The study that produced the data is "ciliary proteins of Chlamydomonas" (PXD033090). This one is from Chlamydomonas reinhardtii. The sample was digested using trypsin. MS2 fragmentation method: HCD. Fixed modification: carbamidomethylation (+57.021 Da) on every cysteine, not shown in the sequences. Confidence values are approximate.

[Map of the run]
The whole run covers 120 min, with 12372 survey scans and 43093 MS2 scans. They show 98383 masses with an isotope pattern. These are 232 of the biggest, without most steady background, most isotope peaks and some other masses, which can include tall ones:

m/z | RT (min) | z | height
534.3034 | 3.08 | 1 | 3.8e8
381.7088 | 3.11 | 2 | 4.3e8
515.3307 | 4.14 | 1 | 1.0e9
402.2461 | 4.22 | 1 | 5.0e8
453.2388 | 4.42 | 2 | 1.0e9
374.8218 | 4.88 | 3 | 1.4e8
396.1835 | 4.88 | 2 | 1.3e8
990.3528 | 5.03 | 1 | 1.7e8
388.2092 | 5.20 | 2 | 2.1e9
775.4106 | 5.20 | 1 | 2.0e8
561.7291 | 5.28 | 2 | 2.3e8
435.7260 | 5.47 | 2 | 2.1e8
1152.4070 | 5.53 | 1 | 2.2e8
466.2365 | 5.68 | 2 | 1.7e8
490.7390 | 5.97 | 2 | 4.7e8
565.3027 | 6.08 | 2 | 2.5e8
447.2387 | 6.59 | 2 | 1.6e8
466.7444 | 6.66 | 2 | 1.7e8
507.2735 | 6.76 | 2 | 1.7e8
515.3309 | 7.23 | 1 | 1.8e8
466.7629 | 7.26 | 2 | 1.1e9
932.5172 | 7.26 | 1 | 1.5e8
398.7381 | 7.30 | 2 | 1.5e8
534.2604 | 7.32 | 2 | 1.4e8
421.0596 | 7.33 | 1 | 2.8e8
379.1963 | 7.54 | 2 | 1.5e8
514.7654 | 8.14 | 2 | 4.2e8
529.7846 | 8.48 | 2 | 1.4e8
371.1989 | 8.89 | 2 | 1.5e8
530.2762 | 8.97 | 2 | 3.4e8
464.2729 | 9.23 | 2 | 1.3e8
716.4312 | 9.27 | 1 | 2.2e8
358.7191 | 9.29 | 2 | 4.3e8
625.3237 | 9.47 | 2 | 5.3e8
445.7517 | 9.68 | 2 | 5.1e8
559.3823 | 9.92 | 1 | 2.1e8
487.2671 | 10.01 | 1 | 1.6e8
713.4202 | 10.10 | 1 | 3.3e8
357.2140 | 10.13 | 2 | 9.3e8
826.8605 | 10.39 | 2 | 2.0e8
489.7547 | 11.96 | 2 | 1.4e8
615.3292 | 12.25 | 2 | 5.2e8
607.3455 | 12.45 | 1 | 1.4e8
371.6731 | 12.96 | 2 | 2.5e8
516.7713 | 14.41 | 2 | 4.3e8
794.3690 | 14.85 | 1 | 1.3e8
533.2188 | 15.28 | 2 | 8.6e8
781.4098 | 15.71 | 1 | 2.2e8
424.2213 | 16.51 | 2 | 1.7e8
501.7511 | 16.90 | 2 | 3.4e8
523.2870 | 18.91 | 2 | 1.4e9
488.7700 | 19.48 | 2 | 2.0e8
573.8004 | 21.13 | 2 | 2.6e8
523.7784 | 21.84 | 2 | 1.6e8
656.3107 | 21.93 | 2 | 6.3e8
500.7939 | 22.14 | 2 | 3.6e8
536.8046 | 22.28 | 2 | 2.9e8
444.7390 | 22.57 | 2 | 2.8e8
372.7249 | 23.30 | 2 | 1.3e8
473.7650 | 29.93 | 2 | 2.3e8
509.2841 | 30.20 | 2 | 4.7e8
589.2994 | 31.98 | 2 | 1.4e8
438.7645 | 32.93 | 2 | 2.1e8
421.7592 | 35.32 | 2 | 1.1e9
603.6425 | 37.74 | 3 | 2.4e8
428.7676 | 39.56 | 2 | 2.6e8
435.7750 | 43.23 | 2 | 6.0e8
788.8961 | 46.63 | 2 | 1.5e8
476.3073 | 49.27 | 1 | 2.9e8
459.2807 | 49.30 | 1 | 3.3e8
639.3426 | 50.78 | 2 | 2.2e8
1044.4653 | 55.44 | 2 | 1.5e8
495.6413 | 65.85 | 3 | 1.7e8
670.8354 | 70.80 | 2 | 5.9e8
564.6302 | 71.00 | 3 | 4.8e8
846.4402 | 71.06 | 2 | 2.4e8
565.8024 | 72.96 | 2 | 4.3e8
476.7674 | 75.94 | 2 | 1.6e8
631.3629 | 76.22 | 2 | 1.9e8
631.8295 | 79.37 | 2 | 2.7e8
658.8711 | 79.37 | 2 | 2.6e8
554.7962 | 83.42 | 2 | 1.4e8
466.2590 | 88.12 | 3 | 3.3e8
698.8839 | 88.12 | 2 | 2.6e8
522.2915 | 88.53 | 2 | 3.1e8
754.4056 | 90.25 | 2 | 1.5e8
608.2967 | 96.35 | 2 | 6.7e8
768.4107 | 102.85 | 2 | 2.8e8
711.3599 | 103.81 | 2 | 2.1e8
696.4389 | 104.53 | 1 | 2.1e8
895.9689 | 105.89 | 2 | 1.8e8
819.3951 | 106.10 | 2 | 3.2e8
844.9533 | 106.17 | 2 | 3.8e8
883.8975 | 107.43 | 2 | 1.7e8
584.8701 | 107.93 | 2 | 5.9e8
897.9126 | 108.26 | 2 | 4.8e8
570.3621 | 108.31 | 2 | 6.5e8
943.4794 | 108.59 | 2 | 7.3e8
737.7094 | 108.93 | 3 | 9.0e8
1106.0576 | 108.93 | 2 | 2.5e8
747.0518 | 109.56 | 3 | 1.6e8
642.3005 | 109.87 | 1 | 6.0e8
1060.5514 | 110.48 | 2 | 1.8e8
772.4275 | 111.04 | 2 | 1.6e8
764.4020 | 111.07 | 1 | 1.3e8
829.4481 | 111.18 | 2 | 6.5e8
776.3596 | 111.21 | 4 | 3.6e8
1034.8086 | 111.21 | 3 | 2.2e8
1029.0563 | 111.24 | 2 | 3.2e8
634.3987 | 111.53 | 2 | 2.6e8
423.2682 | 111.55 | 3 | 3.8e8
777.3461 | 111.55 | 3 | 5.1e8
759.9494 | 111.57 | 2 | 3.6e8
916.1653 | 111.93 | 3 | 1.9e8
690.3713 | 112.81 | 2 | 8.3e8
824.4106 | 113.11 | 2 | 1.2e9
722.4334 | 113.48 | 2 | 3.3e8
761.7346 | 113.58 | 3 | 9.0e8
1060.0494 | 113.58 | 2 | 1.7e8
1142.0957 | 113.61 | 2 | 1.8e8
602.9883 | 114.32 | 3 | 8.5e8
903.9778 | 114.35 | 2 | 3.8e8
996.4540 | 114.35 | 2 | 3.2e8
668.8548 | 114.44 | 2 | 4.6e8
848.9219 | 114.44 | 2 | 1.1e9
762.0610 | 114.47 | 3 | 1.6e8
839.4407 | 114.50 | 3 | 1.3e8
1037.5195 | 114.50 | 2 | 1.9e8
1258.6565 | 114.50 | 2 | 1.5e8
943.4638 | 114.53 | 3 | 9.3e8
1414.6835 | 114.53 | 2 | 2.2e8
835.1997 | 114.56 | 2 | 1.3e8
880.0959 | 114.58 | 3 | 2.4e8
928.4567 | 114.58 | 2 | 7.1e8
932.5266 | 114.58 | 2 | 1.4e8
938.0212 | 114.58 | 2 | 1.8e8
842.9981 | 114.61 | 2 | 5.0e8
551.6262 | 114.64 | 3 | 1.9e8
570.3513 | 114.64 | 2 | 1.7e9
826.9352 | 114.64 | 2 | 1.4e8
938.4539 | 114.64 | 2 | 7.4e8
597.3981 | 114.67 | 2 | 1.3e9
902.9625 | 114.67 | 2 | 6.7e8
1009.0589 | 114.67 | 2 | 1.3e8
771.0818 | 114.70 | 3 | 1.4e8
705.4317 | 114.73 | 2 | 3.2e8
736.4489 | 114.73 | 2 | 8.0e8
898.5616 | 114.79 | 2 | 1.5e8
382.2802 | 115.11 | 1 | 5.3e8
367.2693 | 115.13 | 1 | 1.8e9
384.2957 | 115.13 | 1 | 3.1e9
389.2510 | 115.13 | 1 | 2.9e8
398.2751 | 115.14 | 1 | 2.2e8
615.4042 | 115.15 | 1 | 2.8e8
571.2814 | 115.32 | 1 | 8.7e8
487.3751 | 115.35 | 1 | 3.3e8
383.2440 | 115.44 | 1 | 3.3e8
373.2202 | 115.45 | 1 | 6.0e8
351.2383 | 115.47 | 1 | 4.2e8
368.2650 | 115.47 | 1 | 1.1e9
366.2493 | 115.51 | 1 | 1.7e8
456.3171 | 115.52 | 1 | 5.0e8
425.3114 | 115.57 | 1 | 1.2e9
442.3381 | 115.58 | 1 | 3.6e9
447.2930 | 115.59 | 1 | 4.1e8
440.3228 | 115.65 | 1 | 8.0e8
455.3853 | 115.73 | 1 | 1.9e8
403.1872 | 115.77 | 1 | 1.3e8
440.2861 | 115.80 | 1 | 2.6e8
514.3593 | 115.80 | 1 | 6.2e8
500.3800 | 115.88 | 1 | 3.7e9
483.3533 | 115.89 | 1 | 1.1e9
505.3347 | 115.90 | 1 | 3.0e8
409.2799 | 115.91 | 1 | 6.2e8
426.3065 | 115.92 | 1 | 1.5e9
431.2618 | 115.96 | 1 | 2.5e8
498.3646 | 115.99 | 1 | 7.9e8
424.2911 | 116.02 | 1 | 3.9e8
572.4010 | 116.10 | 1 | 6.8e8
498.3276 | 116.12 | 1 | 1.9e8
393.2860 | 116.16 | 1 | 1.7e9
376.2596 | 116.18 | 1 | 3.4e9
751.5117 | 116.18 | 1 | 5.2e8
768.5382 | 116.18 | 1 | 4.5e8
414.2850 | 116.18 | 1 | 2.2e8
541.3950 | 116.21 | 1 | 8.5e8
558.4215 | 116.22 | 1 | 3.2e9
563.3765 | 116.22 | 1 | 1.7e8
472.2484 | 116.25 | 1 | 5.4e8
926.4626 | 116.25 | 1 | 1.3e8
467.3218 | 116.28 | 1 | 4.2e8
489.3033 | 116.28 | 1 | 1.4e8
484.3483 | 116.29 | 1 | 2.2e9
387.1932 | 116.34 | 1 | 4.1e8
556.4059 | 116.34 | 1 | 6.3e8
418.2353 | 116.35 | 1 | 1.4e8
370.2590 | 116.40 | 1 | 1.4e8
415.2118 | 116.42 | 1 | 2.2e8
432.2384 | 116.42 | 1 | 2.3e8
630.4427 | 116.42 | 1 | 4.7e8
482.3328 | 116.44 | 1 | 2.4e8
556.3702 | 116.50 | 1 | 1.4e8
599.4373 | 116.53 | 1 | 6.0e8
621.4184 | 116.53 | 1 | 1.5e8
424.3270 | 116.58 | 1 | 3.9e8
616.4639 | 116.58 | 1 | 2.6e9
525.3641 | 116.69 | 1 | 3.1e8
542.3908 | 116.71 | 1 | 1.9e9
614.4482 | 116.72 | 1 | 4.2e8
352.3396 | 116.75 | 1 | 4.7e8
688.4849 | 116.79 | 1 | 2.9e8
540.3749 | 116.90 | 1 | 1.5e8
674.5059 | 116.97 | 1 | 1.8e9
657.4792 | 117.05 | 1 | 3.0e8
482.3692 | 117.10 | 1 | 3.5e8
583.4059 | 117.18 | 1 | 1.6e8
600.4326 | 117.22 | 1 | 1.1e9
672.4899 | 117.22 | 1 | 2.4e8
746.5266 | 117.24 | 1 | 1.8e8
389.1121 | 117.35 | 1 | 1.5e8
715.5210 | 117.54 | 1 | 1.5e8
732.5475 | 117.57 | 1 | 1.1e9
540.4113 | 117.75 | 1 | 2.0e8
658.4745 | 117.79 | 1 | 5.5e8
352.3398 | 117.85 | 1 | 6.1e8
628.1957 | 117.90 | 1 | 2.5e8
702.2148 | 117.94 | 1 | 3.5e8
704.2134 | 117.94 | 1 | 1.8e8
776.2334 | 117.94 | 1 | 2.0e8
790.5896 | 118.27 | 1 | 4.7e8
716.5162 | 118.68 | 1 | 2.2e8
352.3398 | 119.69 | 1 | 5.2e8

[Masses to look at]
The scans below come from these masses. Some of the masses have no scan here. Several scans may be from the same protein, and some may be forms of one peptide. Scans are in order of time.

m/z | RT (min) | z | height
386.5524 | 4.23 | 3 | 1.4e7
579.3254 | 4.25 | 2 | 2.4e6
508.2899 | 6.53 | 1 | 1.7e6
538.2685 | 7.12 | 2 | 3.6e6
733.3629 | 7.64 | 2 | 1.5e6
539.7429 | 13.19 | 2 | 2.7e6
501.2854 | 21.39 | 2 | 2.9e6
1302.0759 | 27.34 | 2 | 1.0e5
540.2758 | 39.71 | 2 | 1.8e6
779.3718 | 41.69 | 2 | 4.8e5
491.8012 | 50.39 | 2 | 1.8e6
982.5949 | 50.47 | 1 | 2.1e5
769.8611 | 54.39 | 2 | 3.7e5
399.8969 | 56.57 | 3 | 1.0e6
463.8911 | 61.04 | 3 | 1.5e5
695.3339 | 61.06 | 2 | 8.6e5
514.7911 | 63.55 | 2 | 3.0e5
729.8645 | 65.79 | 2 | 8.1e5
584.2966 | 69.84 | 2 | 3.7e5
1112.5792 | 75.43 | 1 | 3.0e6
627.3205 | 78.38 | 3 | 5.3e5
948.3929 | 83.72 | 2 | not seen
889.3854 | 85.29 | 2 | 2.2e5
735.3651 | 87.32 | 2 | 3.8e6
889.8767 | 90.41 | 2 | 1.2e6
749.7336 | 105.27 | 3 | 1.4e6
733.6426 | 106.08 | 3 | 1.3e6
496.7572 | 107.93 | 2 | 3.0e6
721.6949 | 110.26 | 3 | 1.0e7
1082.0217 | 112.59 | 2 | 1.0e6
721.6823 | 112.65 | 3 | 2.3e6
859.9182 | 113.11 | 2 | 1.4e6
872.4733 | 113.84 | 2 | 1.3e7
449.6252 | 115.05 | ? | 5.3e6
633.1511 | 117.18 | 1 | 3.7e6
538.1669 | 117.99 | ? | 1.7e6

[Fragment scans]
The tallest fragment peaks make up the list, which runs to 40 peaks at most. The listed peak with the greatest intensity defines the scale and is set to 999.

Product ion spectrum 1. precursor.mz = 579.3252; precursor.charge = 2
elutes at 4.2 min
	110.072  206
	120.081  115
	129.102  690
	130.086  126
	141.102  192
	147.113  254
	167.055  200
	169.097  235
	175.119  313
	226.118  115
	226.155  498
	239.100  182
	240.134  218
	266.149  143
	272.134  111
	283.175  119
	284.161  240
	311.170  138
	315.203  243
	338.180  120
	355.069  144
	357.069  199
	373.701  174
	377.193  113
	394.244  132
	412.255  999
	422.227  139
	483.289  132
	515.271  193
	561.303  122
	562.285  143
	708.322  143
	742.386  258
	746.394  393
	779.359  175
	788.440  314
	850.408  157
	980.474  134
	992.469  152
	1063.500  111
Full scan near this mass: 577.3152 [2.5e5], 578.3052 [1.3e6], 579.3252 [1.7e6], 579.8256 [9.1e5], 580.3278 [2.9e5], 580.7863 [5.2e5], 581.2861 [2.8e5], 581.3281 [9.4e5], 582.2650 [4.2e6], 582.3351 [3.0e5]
Fragment ions: 110.072: H immonium, 129.102: y1-H2O, 130.086: y1-NH3, 147.113: y1, 266.149: int. APP, 283.175: int. GPK, 315.203: y3, 338.180: b7 2+, 373.701: b8 2+, 377.193: int. PAHA, 394.244: y4-H2O, 412.255: y4, 422.227: b9 2+, 483.289: y5, 746.394: b8, 788.440: y8
Sequence: SGPKPAHAPPAK (confidence 0.90)
Source protein: Kringle domain-containing protein (CHLRE_05g240900v5, A0A2K3DT71)

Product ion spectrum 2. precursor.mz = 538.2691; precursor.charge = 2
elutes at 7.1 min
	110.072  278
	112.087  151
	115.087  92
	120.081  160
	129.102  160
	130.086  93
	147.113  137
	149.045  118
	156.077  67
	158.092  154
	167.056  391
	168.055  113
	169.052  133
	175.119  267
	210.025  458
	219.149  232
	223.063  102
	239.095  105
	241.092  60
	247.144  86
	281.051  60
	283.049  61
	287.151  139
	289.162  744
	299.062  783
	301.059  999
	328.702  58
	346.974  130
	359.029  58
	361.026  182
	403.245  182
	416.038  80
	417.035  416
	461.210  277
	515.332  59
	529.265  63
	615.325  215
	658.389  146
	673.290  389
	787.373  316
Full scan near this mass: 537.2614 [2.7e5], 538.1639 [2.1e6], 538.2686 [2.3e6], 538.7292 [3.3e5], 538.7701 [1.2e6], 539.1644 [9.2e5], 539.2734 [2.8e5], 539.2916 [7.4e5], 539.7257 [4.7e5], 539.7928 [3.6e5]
Fragment ions: 112.087: R-NH3 immonium, 158.092: y1-NH3, 175.119: y1, 289.162: y2, 529.265: p-H2O 2+, 787.373: b7
Sequence: RDMSSPLNR (confidence 0.90)
Source protein: Ubiquitin-conjugating enzyme E2 isoform (UBCX, Q8VZX3)

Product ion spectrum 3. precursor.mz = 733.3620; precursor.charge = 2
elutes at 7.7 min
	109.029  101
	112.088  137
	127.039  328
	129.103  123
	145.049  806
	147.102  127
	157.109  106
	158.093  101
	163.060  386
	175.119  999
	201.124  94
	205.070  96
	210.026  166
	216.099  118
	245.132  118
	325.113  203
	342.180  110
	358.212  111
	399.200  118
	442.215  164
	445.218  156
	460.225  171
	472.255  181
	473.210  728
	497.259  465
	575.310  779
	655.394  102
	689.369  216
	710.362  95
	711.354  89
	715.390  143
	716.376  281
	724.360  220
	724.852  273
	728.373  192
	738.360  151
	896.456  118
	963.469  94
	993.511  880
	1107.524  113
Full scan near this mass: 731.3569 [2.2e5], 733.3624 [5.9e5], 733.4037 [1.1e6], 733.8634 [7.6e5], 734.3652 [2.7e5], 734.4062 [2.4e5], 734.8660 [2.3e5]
Fragment ions: 112.088: R-NH3 immonium, 157.109: y1-H2O, 158.093: y1-NH3, 175.119: y1, 216.099: int. GAS, 342.180: y3-NH3, 399.200: y4-NH3, 445.218: a5, 473.210: b5, 497.259: y11 2+, 575.310: y12 2+, 710.362: y8-H2O, 724.360: p-H2O 2+, 724.852: p-NH3 2+, 728.373: y8, 738.360: b8, 896.456: y10, 963.469: b11, 993.511: y11, 1107.524: b13
Sequence: GGSDRPPAPGASGPSR (confidence 0.90)
Source protein: Uncharacterized protein (CHLRE_03g199871v5, A0A2K3DZJ7)

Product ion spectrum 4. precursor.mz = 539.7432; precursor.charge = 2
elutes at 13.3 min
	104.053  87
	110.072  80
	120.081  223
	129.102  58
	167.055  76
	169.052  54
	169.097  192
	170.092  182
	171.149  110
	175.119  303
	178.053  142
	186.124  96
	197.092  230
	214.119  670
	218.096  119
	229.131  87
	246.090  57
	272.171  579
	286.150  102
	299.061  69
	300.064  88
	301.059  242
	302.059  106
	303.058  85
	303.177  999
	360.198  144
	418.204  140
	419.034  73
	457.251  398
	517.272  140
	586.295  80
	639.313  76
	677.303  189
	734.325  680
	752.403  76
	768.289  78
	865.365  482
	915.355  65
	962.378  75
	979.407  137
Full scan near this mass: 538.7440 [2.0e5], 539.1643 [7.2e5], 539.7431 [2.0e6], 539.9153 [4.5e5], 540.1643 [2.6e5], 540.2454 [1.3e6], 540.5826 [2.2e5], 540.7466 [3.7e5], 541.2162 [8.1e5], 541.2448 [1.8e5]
Fragment ions: 104.053: M immonium, 175.119: y1, 186.124: a2, 197.092: b2-NH3, 214.119: b2, 218.096: int. NM-CO, 246.090: int. NM, 286.150: y2-NH3, 303.177: y2, 418.204: y3, 517.272: y4, 677.303: y5, 734.325: y6, 865.365: y7, 962.378: y8-NH3, 979.407: y8
Sequence: VNMGCVDQR (confidence 0.99)
Source protein: Ubiquitin-conjugating enzyme E2 isoform (UBCX, Q8VZX3)

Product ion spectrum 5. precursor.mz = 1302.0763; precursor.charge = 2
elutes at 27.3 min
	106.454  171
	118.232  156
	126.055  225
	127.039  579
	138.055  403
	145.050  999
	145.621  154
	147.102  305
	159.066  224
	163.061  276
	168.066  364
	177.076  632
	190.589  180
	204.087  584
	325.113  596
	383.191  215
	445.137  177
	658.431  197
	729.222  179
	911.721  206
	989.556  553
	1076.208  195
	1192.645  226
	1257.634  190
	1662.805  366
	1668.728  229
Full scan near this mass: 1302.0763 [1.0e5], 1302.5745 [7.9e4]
Fragment ions: no assignments
Sequence: not identified

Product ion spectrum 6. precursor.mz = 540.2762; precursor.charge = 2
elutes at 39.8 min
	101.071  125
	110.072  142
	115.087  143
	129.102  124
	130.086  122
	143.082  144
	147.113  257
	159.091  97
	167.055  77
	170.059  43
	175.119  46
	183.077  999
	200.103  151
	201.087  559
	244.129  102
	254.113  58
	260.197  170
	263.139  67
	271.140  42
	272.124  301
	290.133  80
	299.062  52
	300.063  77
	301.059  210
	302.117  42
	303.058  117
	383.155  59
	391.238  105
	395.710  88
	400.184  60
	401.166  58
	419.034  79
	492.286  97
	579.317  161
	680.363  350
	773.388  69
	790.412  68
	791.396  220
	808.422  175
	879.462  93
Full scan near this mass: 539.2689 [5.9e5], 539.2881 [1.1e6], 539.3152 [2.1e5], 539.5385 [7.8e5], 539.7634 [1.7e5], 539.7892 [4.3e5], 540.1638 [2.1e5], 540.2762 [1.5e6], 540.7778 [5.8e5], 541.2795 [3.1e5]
Fragment ions: 101.071: Q immonium, 115.087: int. AA-CO, 129.102: y1-H2O, 130.086: y1-NH3, 143.082: int. AA, 147.113: y1, 183.077: b2-H2O, 200.103: int. AQ, 201.087: b2, 244.129: a3, 254.113: b3-H2O, 260.197: y2, 271.140: int. AAQ, 272.124: b3, 290.133: int. TST, 383.155: b4-NH3, 391.238: y3, 395.710: y7-H2O 2+, 400.184: b4, 492.286: y4, 579.317: y5, 680.363: y6, 790.412: y7-H2O, 791.396: y7-NH3, 808.422: y7, 879.462: y8
Sequence: (+42.01)-SAAQTSTMLK (confidence 0.99)
Source protein: Flagellar-associated protein (CHLRE_02g095110v5, A8JEJ6)

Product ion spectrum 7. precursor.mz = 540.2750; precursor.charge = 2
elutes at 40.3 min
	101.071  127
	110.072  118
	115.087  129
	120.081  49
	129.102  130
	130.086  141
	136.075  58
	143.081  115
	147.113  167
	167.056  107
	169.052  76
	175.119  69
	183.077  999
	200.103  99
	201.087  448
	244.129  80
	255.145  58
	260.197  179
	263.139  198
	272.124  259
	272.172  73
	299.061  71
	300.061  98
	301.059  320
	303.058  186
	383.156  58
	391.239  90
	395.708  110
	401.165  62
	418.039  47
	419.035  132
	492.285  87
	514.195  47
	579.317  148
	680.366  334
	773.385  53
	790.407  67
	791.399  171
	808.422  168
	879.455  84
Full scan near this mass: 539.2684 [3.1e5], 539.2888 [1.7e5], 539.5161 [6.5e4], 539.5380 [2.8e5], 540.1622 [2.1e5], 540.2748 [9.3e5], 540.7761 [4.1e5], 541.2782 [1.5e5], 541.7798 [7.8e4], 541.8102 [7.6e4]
Same precursor as scan 6. Recurring here: that scan's y1, y2, y3, y4, y5, y6, y7 and y8.
Fragment ions: 101.071: Q immonium, 115.087: int. AA-CO, 129.102: y1-H2O, 130.086: y1-NH3, 143.081: int. AA, 147.113: y1, 183.077: b2-H2O, 200.103: int. AQ, 201.087: b2, 244.129: a3, 260.197: y2, 272.124: b3, 383.156: b4-NH3, 391.239: y3, 395.708: y7-H2O 2+, 492.285: y4, 579.317: y5, 680.366: y6, 790.407: y7-H2O, 791.399: y7-NH3, 808.422: y7, 879.455: y8
Sequence: (+42.01)-SAAQTSTMLK (confidence 0.99)
Source protein: Flagellar-associated protein (CHLRE_02g095110v5, A8JEJ6)

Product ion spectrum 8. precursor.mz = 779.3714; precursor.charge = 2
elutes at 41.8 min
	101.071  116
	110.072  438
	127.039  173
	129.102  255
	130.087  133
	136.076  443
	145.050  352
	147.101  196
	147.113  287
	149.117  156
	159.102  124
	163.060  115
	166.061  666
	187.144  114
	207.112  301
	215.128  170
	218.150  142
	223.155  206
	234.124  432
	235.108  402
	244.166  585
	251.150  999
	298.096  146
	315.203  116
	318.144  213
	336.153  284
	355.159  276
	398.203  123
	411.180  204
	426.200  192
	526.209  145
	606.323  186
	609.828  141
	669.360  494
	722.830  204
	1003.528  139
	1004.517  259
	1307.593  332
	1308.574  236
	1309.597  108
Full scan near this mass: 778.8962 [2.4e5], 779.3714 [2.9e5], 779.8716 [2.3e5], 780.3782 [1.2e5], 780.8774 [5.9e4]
Fragment ions: 101.071: Q immonium, 110.072: H immonium, 129.102: y1-H2O, 130.087: y1-NH3, 136.076: Y immonium, 147.113: y1, 223.155: a2, 244.166: y2, 251.150: b2, 298.096: int. HC, 315.203: y3, 355.159: int. PEQ, 411.180: b3, 426.200: int. PEQA, 526.209: b4, 669.360: y6, 722.830: y12 2+, 1307.593: y11
Sequence: IHCDLSYPEQAPK (confidence 0.99)
Source protein: Ubiquitin-conjugating enzyme E2 isoform (UBCX, Q8VZX3)

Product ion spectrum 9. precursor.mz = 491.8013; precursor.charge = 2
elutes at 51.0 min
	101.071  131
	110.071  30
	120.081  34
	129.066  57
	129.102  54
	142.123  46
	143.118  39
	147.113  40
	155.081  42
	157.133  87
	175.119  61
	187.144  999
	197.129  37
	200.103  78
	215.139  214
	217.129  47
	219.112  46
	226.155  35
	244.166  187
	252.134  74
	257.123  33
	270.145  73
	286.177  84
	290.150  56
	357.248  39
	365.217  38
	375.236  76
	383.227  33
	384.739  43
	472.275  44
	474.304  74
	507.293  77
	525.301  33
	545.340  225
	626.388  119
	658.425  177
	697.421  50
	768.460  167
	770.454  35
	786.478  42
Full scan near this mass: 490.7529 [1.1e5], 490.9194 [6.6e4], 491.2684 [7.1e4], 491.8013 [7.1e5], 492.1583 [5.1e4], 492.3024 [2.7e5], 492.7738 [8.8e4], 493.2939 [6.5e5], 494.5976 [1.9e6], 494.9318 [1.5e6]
Fragment ions: 129.102: y1-H2O, 147.113: y1, 187.144: a2, 197.129: b2-H2O, 215.139: b2, 226.155: y2-H2O, 244.166: y2, 252.134: int. PAT-H2O, 270.145: int. PAT, 286.177: b3, 357.248: y3, 383.227: int. PATL, 384.739: y8 2+, 507.293: b6-H2O, 525.301: b6, 626.388: y6, 697.421: y7, 768.460: y8
Sequence: TIAAPATLPK (confidence 0.99)
Source protein: Kringle domain-containing protein (CHLRE_05g240900v5, A0A2K3DT71)

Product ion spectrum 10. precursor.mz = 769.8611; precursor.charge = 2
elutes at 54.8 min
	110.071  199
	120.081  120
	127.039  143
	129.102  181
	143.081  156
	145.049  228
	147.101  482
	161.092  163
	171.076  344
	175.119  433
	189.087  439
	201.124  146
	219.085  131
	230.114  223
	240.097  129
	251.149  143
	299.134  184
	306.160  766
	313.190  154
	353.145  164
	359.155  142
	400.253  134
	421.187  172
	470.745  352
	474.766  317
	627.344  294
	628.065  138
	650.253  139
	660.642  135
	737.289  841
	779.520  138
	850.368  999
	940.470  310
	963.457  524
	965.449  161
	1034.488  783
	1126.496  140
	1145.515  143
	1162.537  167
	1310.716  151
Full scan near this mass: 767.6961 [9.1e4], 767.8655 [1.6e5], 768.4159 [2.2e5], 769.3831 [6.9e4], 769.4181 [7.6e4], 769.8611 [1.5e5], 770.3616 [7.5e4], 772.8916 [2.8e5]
Fragment ions: 161.092: a2, 171.076: b2-H2O, 175.119: y1, 189.087: b2, 201.124: int. LS, 230.114: int. TQ, 306.160: y2, 359.155: b4-H2O, 421.187: y3, 650.253: y5, 737.289: y6, 850.368: y7, 963.457: y8, 1034.488: y9, 1145.515: y10-NH3, 1162.537: y10
Sequence: STSTQALLSNDDMR (confidence 0.99)
Source protein: Uncharacterized protein (CHLRE_03g199871v5, A0A2K3DZJ7)

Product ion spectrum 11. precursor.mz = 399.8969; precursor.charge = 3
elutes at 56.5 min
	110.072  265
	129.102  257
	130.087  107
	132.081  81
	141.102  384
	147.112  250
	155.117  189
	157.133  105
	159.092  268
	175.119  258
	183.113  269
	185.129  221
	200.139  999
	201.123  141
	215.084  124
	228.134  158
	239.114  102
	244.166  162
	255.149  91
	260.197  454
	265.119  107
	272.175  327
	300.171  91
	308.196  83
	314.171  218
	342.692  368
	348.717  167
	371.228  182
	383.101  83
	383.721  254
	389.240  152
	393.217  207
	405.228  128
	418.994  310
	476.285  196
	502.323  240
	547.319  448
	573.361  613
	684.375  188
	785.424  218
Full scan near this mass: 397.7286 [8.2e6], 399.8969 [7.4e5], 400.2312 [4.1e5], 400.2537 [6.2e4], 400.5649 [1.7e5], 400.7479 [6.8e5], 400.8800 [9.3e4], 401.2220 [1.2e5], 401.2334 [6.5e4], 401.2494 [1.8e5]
Fragment ions: 110.072: H immonium, 159.092: W immonium, 175.119: y1, 272.175: a2, 300.171: b2, 342.692: y6 2+, 393.217: y7 2+, 476.285: y4, 547.319: y5, 684.375: y6, 785.424: y7
Sequence: IWLTHASTLR (confidence 0.99)
Source protein: Uncharacterized protein (CHLRE_03g199871v5, A0A2K3DZJ7)

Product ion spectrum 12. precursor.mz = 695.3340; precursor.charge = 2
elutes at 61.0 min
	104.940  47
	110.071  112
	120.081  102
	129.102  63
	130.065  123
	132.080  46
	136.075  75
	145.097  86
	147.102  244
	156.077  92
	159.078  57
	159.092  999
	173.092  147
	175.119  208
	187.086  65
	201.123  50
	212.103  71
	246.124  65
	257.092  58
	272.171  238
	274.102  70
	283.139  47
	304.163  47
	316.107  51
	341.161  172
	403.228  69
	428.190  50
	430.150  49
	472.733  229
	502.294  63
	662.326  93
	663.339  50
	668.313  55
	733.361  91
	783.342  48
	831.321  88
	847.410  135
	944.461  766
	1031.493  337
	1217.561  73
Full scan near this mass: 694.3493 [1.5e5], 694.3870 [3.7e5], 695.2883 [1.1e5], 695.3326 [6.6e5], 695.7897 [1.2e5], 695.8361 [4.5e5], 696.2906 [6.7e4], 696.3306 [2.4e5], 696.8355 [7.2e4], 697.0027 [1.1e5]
Fragment ions: 145.097: a2, 159.092: W immonium, 173.092: b2, 175.119: y1, 212.103: int. PN, 283.139: int. PNA, 304.163: y2, 341.161: b3-H2O, 403.228: y3, 428.190: b4-H2O, 472.733: y8 2+, 502.294: y4, 662.326: y5, 733.361: y6, 847.410: y7, 944.461: y8, 1031.493: y9, 1217.561: y10
Sequence: ATWSPNACVVER (confidence 0.99)
Source protein: Uncharacterized protein (CHLRE_03g199871v5, A0A2K3DZJ7)

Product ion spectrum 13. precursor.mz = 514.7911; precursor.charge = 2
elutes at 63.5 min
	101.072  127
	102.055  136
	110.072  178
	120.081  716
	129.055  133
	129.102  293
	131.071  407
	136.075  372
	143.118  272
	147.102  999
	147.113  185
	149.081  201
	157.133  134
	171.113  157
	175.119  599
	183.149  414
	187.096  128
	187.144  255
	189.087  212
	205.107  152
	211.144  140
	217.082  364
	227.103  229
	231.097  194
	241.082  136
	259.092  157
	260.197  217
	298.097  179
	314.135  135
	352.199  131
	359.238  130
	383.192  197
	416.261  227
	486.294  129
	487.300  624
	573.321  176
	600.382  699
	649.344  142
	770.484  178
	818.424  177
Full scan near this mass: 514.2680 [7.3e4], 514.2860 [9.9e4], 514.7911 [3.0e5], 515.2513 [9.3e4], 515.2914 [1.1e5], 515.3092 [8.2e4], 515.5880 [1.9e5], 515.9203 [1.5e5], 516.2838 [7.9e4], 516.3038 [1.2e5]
Fragment ions: 102.055: a1, 175.119: y1, 231.097: a2, 241.082: b2-H2O, 259.092: b2, 359.238: y3, 416.261: y4, 487.300: y5, 600.382: y6, 770.484: y8
Sequence: EEAVLAGLAR (confidence 0.99)
Source protein: Uncharacterized protein (CHLRE_03g199871v5, A0A2K3DZJ7)

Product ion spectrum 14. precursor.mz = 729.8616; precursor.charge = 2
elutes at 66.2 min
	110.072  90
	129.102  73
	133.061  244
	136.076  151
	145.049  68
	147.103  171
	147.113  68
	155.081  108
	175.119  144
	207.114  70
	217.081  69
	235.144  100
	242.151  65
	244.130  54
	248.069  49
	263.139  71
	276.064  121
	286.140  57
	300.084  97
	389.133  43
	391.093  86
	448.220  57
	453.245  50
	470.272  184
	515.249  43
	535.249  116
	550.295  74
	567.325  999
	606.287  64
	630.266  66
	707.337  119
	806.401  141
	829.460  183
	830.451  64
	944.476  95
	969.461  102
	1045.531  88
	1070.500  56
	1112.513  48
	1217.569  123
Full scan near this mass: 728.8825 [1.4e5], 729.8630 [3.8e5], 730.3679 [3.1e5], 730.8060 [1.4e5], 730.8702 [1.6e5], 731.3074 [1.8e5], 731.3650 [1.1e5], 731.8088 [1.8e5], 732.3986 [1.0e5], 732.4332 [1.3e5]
Fragment ions: 136.076: Y immonium, 175.119: y1, 217.081: int. DT, 235.144: int. VY-CO, 242.151: b3, 263.139: int. VY, 286.140: int. LGD, 389.133: int. GDTD, 453.245: y4-NH3, 470.272: y4, 515.249: b6, 550.295: y5-NH3, 567.325: y5, 630.266: b7, 829.460: y7, 944.476: y8, 1045.531: y9, 1217.569: y11
Sequence: AGLGDTDVYPPPTR (confidence 0.90)
Source protein: Uncharacterized protein (CHLRE_03g199871v5, A0A2K3DZJ7)
Probable co-eluting peptide: DCDTYVTASWDK (2+), giving 147.113: y1, 276.064: b2, 391.093: b3, 448.220: y3, 535.249: y4, 606.287: y5, 707.337: y6, 806.401: y7, 969.461: y8

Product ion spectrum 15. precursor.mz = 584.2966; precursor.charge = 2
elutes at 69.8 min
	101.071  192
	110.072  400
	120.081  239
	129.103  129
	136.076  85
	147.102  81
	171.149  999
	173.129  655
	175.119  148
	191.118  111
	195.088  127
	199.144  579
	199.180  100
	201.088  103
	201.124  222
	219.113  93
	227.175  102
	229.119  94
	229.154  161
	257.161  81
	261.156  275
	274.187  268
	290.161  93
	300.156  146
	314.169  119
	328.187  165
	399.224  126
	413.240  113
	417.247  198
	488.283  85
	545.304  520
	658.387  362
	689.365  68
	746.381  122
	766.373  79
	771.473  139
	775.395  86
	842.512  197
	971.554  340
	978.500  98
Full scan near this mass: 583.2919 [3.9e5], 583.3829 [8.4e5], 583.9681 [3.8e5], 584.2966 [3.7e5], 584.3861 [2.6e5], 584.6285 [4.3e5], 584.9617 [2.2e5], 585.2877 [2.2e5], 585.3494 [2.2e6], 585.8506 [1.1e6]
Fragment ions: 101.071: Q immonium, 120.081: F immonium, 175.119: y1, 191.118: a2, 219.113: b2, 545.304: y4
Sequence: FAEQFELQR (confidence 0.35)
Source protein: Neurotransmitter-gated ion-channel transmembrane domain-containing protein (CHLRE_17g706200v5, A0A2K3CP94), if the peptide is right

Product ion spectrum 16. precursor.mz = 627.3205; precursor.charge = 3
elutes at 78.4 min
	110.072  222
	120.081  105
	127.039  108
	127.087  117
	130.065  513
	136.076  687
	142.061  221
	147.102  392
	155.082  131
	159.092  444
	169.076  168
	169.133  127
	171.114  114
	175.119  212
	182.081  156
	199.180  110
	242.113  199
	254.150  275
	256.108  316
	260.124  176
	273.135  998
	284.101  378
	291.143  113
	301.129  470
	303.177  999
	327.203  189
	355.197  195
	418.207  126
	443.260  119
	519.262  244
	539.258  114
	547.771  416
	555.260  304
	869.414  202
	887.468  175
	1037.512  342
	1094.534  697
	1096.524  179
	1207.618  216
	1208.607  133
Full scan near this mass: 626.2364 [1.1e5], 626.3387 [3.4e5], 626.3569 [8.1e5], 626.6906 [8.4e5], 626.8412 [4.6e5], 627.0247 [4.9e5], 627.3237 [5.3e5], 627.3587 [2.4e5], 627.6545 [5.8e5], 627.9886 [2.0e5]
Fragment ions: 110.072: H immonium, 127.087: int. GP-CO, 155.082: int. GP, 159.092: W immonium, 171.114: int. IG, 175.119: y1, 242.113: int. TGT-H2O, 260.124: int. TGT, 273.135: a2, 284.101: b2-NH3, 301.129: b2, 303.177: y2, 418.207: y3, 519.262: y9 2+, 539.258: y10-NH3 2+, 547.771: y10 2+, 555.260: y4, 869.414: y7, 1037.512: y9, 1094.534: y10, 1207.618: y11, 1208.607: b12-H2O
Sequence: NWTGTIIGPANTVHDQR (confidence 0.99)
Source protein: Ubiquitin-conjugating enzyme E2 isoform (UBCX, Q8VZX3)

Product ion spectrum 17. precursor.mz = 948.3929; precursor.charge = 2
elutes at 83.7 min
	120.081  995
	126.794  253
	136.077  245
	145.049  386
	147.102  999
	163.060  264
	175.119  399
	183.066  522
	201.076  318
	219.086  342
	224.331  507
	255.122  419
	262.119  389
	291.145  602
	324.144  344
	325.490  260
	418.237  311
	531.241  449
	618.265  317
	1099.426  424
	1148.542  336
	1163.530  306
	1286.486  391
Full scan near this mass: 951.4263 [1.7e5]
Fragment ions: 120.081: F immonium, 136.077: Y immonium, 262.119: b2, 291.145: a3, 531.241: y5, 618.265: y6, 1099.426: y10
Sequence: FNGQYWSYCASPDGDK via the M+1 peak (confidence 0.85)
Source protein: Kringle domain-containing protein (CHLRE_05g240900v5, A0A2K3DT71)

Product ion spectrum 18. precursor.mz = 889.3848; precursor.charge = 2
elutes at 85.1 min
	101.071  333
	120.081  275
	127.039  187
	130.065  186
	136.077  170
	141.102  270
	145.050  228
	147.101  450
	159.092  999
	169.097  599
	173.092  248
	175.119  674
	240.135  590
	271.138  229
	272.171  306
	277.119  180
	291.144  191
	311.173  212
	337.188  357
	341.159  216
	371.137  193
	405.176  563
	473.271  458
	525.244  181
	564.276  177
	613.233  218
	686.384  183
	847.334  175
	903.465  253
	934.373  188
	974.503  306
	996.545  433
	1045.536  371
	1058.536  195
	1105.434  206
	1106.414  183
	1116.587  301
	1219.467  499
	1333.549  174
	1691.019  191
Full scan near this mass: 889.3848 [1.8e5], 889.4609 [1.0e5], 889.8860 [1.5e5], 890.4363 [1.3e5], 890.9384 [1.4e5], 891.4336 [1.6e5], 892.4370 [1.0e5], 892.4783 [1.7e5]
Fragment ions: 136.077: Y immonium, 159.092: W immonium, 173.092: b2, 175.119: y1, 341.159: b3-H2O, 613.233: y4, 847.334: y6, 934.373: y7, 1105.434: y9, 1219.467: y10
Sequence: ATWSLNGNSYAYCDR (confidence 0.99)
Source protein: Kringle domain-containing protein (CHLRE_05g240900v5, A0A2K3DT71)

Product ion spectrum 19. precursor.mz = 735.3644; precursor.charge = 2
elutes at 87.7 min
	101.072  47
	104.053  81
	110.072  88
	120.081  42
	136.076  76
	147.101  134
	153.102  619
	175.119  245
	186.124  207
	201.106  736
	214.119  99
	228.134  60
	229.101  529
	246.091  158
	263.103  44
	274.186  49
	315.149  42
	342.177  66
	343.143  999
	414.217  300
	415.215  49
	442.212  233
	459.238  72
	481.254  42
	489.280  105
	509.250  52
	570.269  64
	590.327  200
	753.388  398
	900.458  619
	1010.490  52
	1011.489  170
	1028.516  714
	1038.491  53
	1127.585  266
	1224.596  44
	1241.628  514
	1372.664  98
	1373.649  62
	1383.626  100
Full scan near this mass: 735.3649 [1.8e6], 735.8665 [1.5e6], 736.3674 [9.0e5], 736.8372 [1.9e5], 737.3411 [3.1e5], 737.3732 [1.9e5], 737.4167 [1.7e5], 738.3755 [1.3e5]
Fragment ions: 101.072: Q immonium, 104.053: M immonium, 120.081: F immonium, 136.076: Y immonium, 175.119: y1, 186.124: int. NV-CO, 201.106: a2, 214.119: int. NV, 228.134: int. VQ, 229.101: b2, 246.091: int. MN, 274.186: y2, 315.149: a3, 342.177: int. NVQ, 343.143: b3, 414.217: a4, 442.212: b4, 489.280: y4, 570.269: b5, 590.327: y5, 753.388: y6, 900.458: y7, 1011.489: y8-NH3, 1028.516: y8, 1127.585: y9, 1224.596: y10-NH3, 1241.628: y10, 1372.664: y11
Sequence: PMNVQFYTSQVR (confidence 0.99)
Source protein: Kringle domain-containing protein (CHLRE_05g240900v5, A0A2K3DT71)

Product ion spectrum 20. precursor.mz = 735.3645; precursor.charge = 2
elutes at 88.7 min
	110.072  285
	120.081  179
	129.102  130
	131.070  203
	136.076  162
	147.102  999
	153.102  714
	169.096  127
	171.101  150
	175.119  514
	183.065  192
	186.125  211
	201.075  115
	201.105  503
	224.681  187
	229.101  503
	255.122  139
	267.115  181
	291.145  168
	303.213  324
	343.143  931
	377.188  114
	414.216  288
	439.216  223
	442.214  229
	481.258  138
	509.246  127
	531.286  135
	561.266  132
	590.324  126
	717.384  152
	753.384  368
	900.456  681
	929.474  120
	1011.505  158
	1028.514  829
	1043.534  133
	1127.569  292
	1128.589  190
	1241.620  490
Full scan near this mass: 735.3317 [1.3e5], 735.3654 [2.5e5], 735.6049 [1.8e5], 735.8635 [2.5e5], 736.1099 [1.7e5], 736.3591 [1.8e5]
The same precursor as scan 19. Recurring here: scan 19's b4, y1, y5, y6, y7, y8, y9 and y10.
Fragment ions: 120.081: F immonium, 136.076: Y immonium, 175.119: y1, 201.105: a2, 229.101: b2, 343.143: b3, 414.216: a4, 442.214: b4, 590.324: y5, 753.384: y6, 900.456: y7, 1028.514: y8, 1127.569: y9, 1241.620: y10
Sequence: PMNVQFYTSQVR (confidence 0.99)
Source protein: Kringle domain-containing protein (CHLRE_05g240900v5, A0A2K3DT71)

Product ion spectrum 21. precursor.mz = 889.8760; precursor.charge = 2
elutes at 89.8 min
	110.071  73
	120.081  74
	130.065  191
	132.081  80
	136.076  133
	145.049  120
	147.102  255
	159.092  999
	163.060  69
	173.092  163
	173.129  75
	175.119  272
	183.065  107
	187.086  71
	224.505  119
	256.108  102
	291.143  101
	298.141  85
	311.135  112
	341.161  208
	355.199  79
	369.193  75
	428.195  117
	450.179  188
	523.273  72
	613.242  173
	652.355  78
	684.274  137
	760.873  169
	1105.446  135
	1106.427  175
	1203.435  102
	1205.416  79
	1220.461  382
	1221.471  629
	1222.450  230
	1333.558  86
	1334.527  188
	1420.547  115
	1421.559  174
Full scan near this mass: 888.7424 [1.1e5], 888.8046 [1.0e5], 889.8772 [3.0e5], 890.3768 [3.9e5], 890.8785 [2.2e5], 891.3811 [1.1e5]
Compared with scan 18, this peptide measures about 0.98 Da heavier. The peaks in common include that scan's b2, y1, y4 and y9. Moved by the same mass: that scan's y10 to 1220.461.
Fragment ions: 136.076: Y immonium, 159.092: W immonium, 173.092: b2, 175.119: y1, 341.161: b3-H2O, 428.195: b4-H2O, 450.179: y3, 613.242: y4, 684.274: y5, 1105.446: y9, 1203.435: y10-NH3, 1220.461: y10, 1333.558: y11
Sequence: ATWSLN(+0.98)GNSYAYCDR (confidence 0.70); alternatively ATWSLNGN(+0.98)SYAYCDR (confidence 0.25)
The site of the modification is ambiguous.
Source protein: Kringle domain-containing protein (CHLRE_05g240900v5, A0A2K3DT71)

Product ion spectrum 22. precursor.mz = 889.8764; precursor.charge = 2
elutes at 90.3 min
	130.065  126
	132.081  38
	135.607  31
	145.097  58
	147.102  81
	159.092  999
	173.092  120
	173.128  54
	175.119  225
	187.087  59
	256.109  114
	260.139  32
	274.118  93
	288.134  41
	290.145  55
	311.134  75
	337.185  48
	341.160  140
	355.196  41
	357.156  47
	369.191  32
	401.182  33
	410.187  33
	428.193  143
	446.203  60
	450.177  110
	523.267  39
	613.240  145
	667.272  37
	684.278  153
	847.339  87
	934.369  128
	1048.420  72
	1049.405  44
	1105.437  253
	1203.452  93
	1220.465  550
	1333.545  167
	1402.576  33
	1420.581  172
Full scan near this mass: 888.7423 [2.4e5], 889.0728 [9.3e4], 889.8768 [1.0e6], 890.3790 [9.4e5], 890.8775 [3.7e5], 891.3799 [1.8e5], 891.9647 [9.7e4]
Compared with scan 18, the neutral mass is about 0.98 Da heavier. Recurring here: that scan's b2, y1, y4, y6, y7 and y9. Shifted by that mass: scan 18's y10 to 1220.465.
Fragment ions: 145.097: a2, 159.092: W immonium, 173.092: b2, 175.119: y1, 256.109: int. WS-H2O, 260.139: int. TW-CO, 274.118: int. WS, 288.134: int. TW, 290.145: y2, 341.160: b3-H2O, 428.193: b4-H2O, 446.203: b4, 450.177: y3, 613.240: y4, 667.272: y11 2+, 684.278: y5, 847.339: y6, 934.369: y7, 1048.420: y8, 1105.437: y9, 1220.465: y10, 1333.545: y11, 1402.576: y12-H2O, 1420.581: y12
Sequence: ATWSLN(+0.98)GNSYAYCDR (confidence 0.99)
Source protein: Kringle domain-containing protein (CHLRE_05g240900v5, A0A2K3DT71)

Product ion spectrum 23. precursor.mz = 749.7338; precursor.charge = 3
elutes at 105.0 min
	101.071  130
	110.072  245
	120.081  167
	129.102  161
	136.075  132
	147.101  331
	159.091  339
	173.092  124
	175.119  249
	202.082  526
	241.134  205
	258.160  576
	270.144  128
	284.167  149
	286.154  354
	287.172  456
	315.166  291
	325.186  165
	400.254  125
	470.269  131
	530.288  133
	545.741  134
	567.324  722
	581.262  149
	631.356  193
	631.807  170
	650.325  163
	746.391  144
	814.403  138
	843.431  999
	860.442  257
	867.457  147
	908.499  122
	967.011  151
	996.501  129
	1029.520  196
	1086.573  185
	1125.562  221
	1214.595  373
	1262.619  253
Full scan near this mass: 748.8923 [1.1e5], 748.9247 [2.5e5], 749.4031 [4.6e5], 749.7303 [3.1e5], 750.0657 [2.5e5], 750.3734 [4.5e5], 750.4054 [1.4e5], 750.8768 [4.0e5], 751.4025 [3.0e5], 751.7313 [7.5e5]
Fragment ions: 101.071: Q immonium, 110.072: H immonium, 175.119: y1, 202.082: b3, 258.160: y2-H2O, 270.144: int. TAP, 284.167: y5 2+, 287.172: a4, 315.166: b4, 470.269: y4, 567.324: y5, 631.807: y12 2+, 867.457: y9, 996.501: y10, 1125.562: y11, 1262.619: y12
Sequence: SGGLLTLQTIHEEGATAPPPTR via the M+1 peak (confidence 0.90)
Source protein: Uncharacterized protein (CHLRE_03g199871v5, A0A2K3DZJ7)

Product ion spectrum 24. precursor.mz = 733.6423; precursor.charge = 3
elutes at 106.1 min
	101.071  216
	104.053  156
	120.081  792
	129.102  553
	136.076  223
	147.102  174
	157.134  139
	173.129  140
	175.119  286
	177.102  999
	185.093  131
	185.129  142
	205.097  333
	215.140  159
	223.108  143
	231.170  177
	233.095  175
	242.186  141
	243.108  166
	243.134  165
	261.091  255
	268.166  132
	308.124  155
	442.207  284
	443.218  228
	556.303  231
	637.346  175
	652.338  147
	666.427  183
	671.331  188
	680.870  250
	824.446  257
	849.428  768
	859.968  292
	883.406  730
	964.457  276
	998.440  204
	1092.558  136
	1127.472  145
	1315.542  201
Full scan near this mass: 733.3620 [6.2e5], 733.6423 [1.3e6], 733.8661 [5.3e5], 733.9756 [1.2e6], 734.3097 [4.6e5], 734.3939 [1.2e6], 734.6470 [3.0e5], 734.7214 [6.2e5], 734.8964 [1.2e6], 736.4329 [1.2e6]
Fragment ions: 104.053: M immonium, 120.081: F immonium, 136.076: Y immonium, 175.119: y1, 177.102: a2, 205.097: b2, 233.095: int. ME-CO, 261.091: int. ME, 308.124: int. SYG, 442.207: y7 2+, 443.218: y3, 556.303: y4, 671.331: y5, 883.406: y7, 998.440: y8, 1127.472: y9, 1315.542: y11
Sequence: GFGDGTVSYGMEDPDDIHMR (confidence 0.90)
Source protein: Ubiquitin-conjugating enzyme E2 isoform (UBCX, Q8VZX3)

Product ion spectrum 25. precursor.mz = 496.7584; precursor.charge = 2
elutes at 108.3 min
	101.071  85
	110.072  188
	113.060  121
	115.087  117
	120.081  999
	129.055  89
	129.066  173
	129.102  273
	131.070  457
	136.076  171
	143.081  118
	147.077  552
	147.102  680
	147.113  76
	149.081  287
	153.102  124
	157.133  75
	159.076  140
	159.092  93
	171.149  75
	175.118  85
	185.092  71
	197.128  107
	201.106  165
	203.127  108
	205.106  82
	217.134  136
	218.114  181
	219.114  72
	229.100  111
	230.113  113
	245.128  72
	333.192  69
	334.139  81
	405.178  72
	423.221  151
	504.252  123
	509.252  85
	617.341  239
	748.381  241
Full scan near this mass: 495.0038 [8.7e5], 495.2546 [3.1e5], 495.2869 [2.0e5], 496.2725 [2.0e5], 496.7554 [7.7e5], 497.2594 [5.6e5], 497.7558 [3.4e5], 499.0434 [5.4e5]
Fragment ions: 120.081: F immonium, 129.102: y1-H2O, 147.113: y1, 159.092: W immonium, 217.134: a2, 245.128: b2, 333.192: y2, 423.221: y7 2+, 504.252: y4, 617.341: y5, 748.381: y6
Sequence: FPMLGNWK (confidence 0.90)
Source protein: Ubiquitin-conjugating enzyme E2 isoform (UBCX, Q8VZX3)

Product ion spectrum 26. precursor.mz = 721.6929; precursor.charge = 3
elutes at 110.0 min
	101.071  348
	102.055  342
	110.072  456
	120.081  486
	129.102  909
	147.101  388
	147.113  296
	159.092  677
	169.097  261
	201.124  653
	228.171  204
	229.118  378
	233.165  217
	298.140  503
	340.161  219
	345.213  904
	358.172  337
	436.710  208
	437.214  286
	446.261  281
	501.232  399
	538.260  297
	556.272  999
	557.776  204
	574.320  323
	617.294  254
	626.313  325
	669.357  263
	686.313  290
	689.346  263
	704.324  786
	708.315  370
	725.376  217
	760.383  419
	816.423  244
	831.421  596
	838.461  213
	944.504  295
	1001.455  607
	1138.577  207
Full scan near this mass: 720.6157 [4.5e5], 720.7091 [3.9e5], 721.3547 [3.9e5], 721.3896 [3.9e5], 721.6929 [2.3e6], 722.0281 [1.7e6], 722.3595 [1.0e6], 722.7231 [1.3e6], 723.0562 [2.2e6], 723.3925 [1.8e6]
Fragment ions: 110.072: H immonium, 120.081: F immonium, 129.102: y1-H2O, 147.113: y1, 159.092: W immonium, 708.315: y7, 725.376: b7, 838.461: b8
Sequence: AVNGHVFITWDTLSTDGSNK via the M+1 peak (confidence 0.60)
Source protein: Kringle domain-containing protein (CHLRE_05g240900v5, A0A2K3DT71), if the peptide is right

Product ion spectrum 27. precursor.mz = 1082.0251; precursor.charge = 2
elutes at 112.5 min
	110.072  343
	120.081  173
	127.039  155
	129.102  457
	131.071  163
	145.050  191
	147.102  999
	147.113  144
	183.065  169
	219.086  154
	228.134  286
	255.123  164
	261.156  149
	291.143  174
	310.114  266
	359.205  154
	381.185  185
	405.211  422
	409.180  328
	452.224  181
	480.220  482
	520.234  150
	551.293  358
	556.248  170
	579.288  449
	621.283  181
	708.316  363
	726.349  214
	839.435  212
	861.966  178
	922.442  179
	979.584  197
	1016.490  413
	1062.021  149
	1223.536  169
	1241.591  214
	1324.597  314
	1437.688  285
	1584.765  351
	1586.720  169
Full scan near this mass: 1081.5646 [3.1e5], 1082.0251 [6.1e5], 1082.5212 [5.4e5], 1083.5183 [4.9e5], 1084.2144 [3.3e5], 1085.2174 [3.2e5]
Fragment ions: 110.072: H immonium, 120.081: F immonium, 129.102: y1-H2O, 147.113: y1, 261.156: y2, 310.114: int. N(+0.98)GH, 405.211: y4, 409.180: int. VN(+0.98)GH, 452.224: a5, 480.220: b5, 520.234: y5, 551.293: a6, 579.288: b6, 621.283: y6, 708.316: y7, 726.349: b7, 839.435: b8, 922.442: y9, 1241.591: b11, 1324.597: y12, 1437.688: y13, 1584.765: y14
Sequence: AVN(+0.98)GHVFITWDTLSTDGSNK (confidence 0.90)
Source protein: Kringle domain-containing protein (CHLRE_05g240900v5, A0A2K3DT71)

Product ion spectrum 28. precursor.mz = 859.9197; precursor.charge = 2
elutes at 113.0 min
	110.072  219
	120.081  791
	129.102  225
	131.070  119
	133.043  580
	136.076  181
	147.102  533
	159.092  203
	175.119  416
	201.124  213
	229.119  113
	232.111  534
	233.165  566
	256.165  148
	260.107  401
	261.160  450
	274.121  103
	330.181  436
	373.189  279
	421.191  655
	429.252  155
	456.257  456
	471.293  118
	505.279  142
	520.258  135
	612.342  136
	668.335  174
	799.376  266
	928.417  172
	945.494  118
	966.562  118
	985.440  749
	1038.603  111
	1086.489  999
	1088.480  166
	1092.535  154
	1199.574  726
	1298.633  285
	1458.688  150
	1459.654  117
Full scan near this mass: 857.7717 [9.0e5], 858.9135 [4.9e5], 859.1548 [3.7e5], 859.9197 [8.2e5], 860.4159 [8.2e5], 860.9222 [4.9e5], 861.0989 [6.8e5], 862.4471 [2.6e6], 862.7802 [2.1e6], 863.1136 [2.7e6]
Fragment ions: 120.081: F immonium, 133.043: C(cam) immonium, 136.076: Y immonium, 175.119: y1, 232.111: int. CV-CO, 233.165: a2, 260.107: int. CV, 261.160: b2, 274.121: int. LC, 373.189: int. LCV, 421.191: b3, 520.258: b4, 668.335: y6, 799.376: y7, 928.417: y8, 985.440: y9, 1086.489: y10, 1199.574: y11, 1298.633: y12
Sequence: FLCVLTGEMYSGSVR (confidence 0.99)
Source protein: Uncharacterized protein (CHLRE_03g199871v5, A0A2K3DZJ7)

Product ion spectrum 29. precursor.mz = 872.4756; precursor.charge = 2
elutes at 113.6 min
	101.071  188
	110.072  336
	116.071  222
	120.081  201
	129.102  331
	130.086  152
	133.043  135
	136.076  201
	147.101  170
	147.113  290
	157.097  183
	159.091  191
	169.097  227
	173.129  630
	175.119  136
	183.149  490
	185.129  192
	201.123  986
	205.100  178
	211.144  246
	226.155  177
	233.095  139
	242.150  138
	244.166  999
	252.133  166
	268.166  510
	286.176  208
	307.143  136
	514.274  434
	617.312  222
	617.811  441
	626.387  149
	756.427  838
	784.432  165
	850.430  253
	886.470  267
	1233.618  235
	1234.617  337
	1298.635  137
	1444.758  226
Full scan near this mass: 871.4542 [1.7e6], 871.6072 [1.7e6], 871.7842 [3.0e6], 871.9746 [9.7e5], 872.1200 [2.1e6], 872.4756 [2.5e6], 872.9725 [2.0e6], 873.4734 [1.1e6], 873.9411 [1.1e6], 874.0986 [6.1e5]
Against scan 9, this peptide measures about 761.35 Da heavier. Recurring here: that scan's y1, y2 and y6.
Fragment ions: 120.081: F immonium, 129.102: y1-H2O, 130.086: y1-NH3, 147.113: y1, 205.100: a2, 226.155: y2-H2O, 233.095: b2, 244.166: y2, 268.166: int. TIA-H2O, 286.176: int. TIA, 626.387: y6, 756.427: y15 2+
Sequence: TMPPSTFTIAAPATLPK (confidence 0.70)
Source protein: Kringle domain-containing protein (CHLRE_05g240900v5, A0A2K3DT71), if the peptide is right

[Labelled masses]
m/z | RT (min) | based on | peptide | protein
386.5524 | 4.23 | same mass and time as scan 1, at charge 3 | SGPKPAHAPPAK | Kringle domain-containing protein (A0A2K3DT71)
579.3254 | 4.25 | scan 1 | SGPKPAHAPPAK | Kringle domain-containing protein (A0A2K3DT71)
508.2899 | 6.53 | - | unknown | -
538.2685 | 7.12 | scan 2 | RDMSSPLNR | UBCX
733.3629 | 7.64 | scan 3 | GGSDRPPAPGASGPSR | Uncharacterized protein (A0A2K3DZJ7)
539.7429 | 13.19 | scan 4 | VNMGCVDQR | UBCX
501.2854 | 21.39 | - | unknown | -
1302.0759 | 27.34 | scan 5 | unknown | -
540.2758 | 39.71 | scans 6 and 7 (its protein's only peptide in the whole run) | (+42.01)-SAAQTSTMLK | Flagellar-associated protein (A8JEJ6) (rests on one peptide)
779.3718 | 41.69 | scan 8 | IHCDLSYPEQAPK | UBCX
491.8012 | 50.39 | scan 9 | TIAAPATLPK | Kringle domain-containing protein (A0A2K3DT71)
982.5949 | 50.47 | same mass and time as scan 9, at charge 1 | TIAAPATLPK | Kringle domain-containing protein (A0A2K3DT71)
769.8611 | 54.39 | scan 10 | STSTQALLSNDDMR | Uncharacterized protein (A0A2K3DZJ7)
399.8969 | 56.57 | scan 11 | IWLTHASTLR | Uncharacterized protein (A0A2K3DZJ7)
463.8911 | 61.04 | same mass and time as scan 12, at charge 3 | ATWSPNACVVER | Uncharacterized protein (A0A2K3DZJ7)
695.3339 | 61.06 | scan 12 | ATWSPNACVVER | Uncharacterized protein (A0A2K3DZJ7)
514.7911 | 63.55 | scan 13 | EEAVLAGLAR | Uncharacterized protein (A0A2K3DZJ7)
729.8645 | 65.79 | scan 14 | AGLGDTDVYPPPTR | Uncharacterized protein (A0A2K3DZJ7)
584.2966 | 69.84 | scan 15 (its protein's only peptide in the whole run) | FAEQFELQR (only a guess) | Neurotransmitter-gated ion-channel transmembrane domain-containing protein (A0A2K3CP94), if the peptide is right (rests on one peptide)
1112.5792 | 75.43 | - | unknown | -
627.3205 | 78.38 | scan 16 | NWTGTIIGPANTVHDQR | UBCX
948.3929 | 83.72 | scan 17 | FNGQYWSYCASPDGDK via the M+1 peak | Kringle domain-containing protein (A0A2K3DT71)
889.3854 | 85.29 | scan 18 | ATWSLNGNSYAYCDR | Kringle domain-containing protein (A0A2K3DT71)
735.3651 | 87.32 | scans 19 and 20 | PMNVQFYTSQVR | Kringle domain-containing protein (A0A2K3DT71)
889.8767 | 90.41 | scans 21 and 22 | ATWSLN(+0.98)GNSYAYCDR | Kringle domain-containing protein (A0A2K3DT71)
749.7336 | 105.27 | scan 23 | SGGLLTLQTIHEEGATAPPPTR via the M+1 peak | Uncharacterized protein (A0A2K3DZJ7)
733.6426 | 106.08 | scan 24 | GFGDGTVSYGMEDPDDIHMR | UBCX
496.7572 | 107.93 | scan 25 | FPMLGNWK | UBCX
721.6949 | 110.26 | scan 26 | AVNGHVFITWDTLSTDGSNK via the M+1 peak (uncertain) | Kringle domain-containing protein (A0A2K3DT71), if the peptide is right
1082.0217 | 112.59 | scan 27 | AVN(+0.98)GHVFITWDTLSTDGSNK | Kringle domain-containing protein (A0A2K3DT71)
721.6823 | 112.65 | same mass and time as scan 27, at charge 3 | AVN(+0.98)GHVFITWDTLSTDGSNK | Kringle domain-containing protein (A0A2K3DT71)
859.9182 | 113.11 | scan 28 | FLCVLTGEMYSGSVR | Uncharacterized protein (A0A2K3DZJ7)
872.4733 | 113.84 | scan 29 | TMPPSTFTIAAPATLPK (uncertain) | Kringle domain-containing protein (A0A2K3DT71), if the peptide is right
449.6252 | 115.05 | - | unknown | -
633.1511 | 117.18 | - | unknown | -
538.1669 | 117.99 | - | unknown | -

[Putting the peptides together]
- Scans 1, 9, 17, 18, 19, 20, 21, 22 and 27: 6 peptides of Kringle domain-containing protein (CHLRE_05g240900v5, A0A2K3DT71). These scans cover residues 387-396, 440-451, 527-546, 733-747, 838-853 and 1121-1132 of its 1210 residues. Scans 26 and 29 may belong here too.
- Scans 2, 4, 8, 16, 24 and 25: 6 peptides of Ubiquitin-conjugating enzyme E2 isoform (UBCX, Q8VZX3). These scans cover residues 21-57, 63-75, 82-90, 99-106 and 120-128 of its 139 residues.
- Scans 3, 10, 11, 12, 13, 14, 23 and 28: 8 peptides of Uncharacterized protein (CHLRE_03g199871v5, A0A2K3DZJ7). These scans cover residues 256-267, 345-354, 360-369, 441-455, 912-933, 939-952, 968-983 and 1033-1046 of its 1315 residues.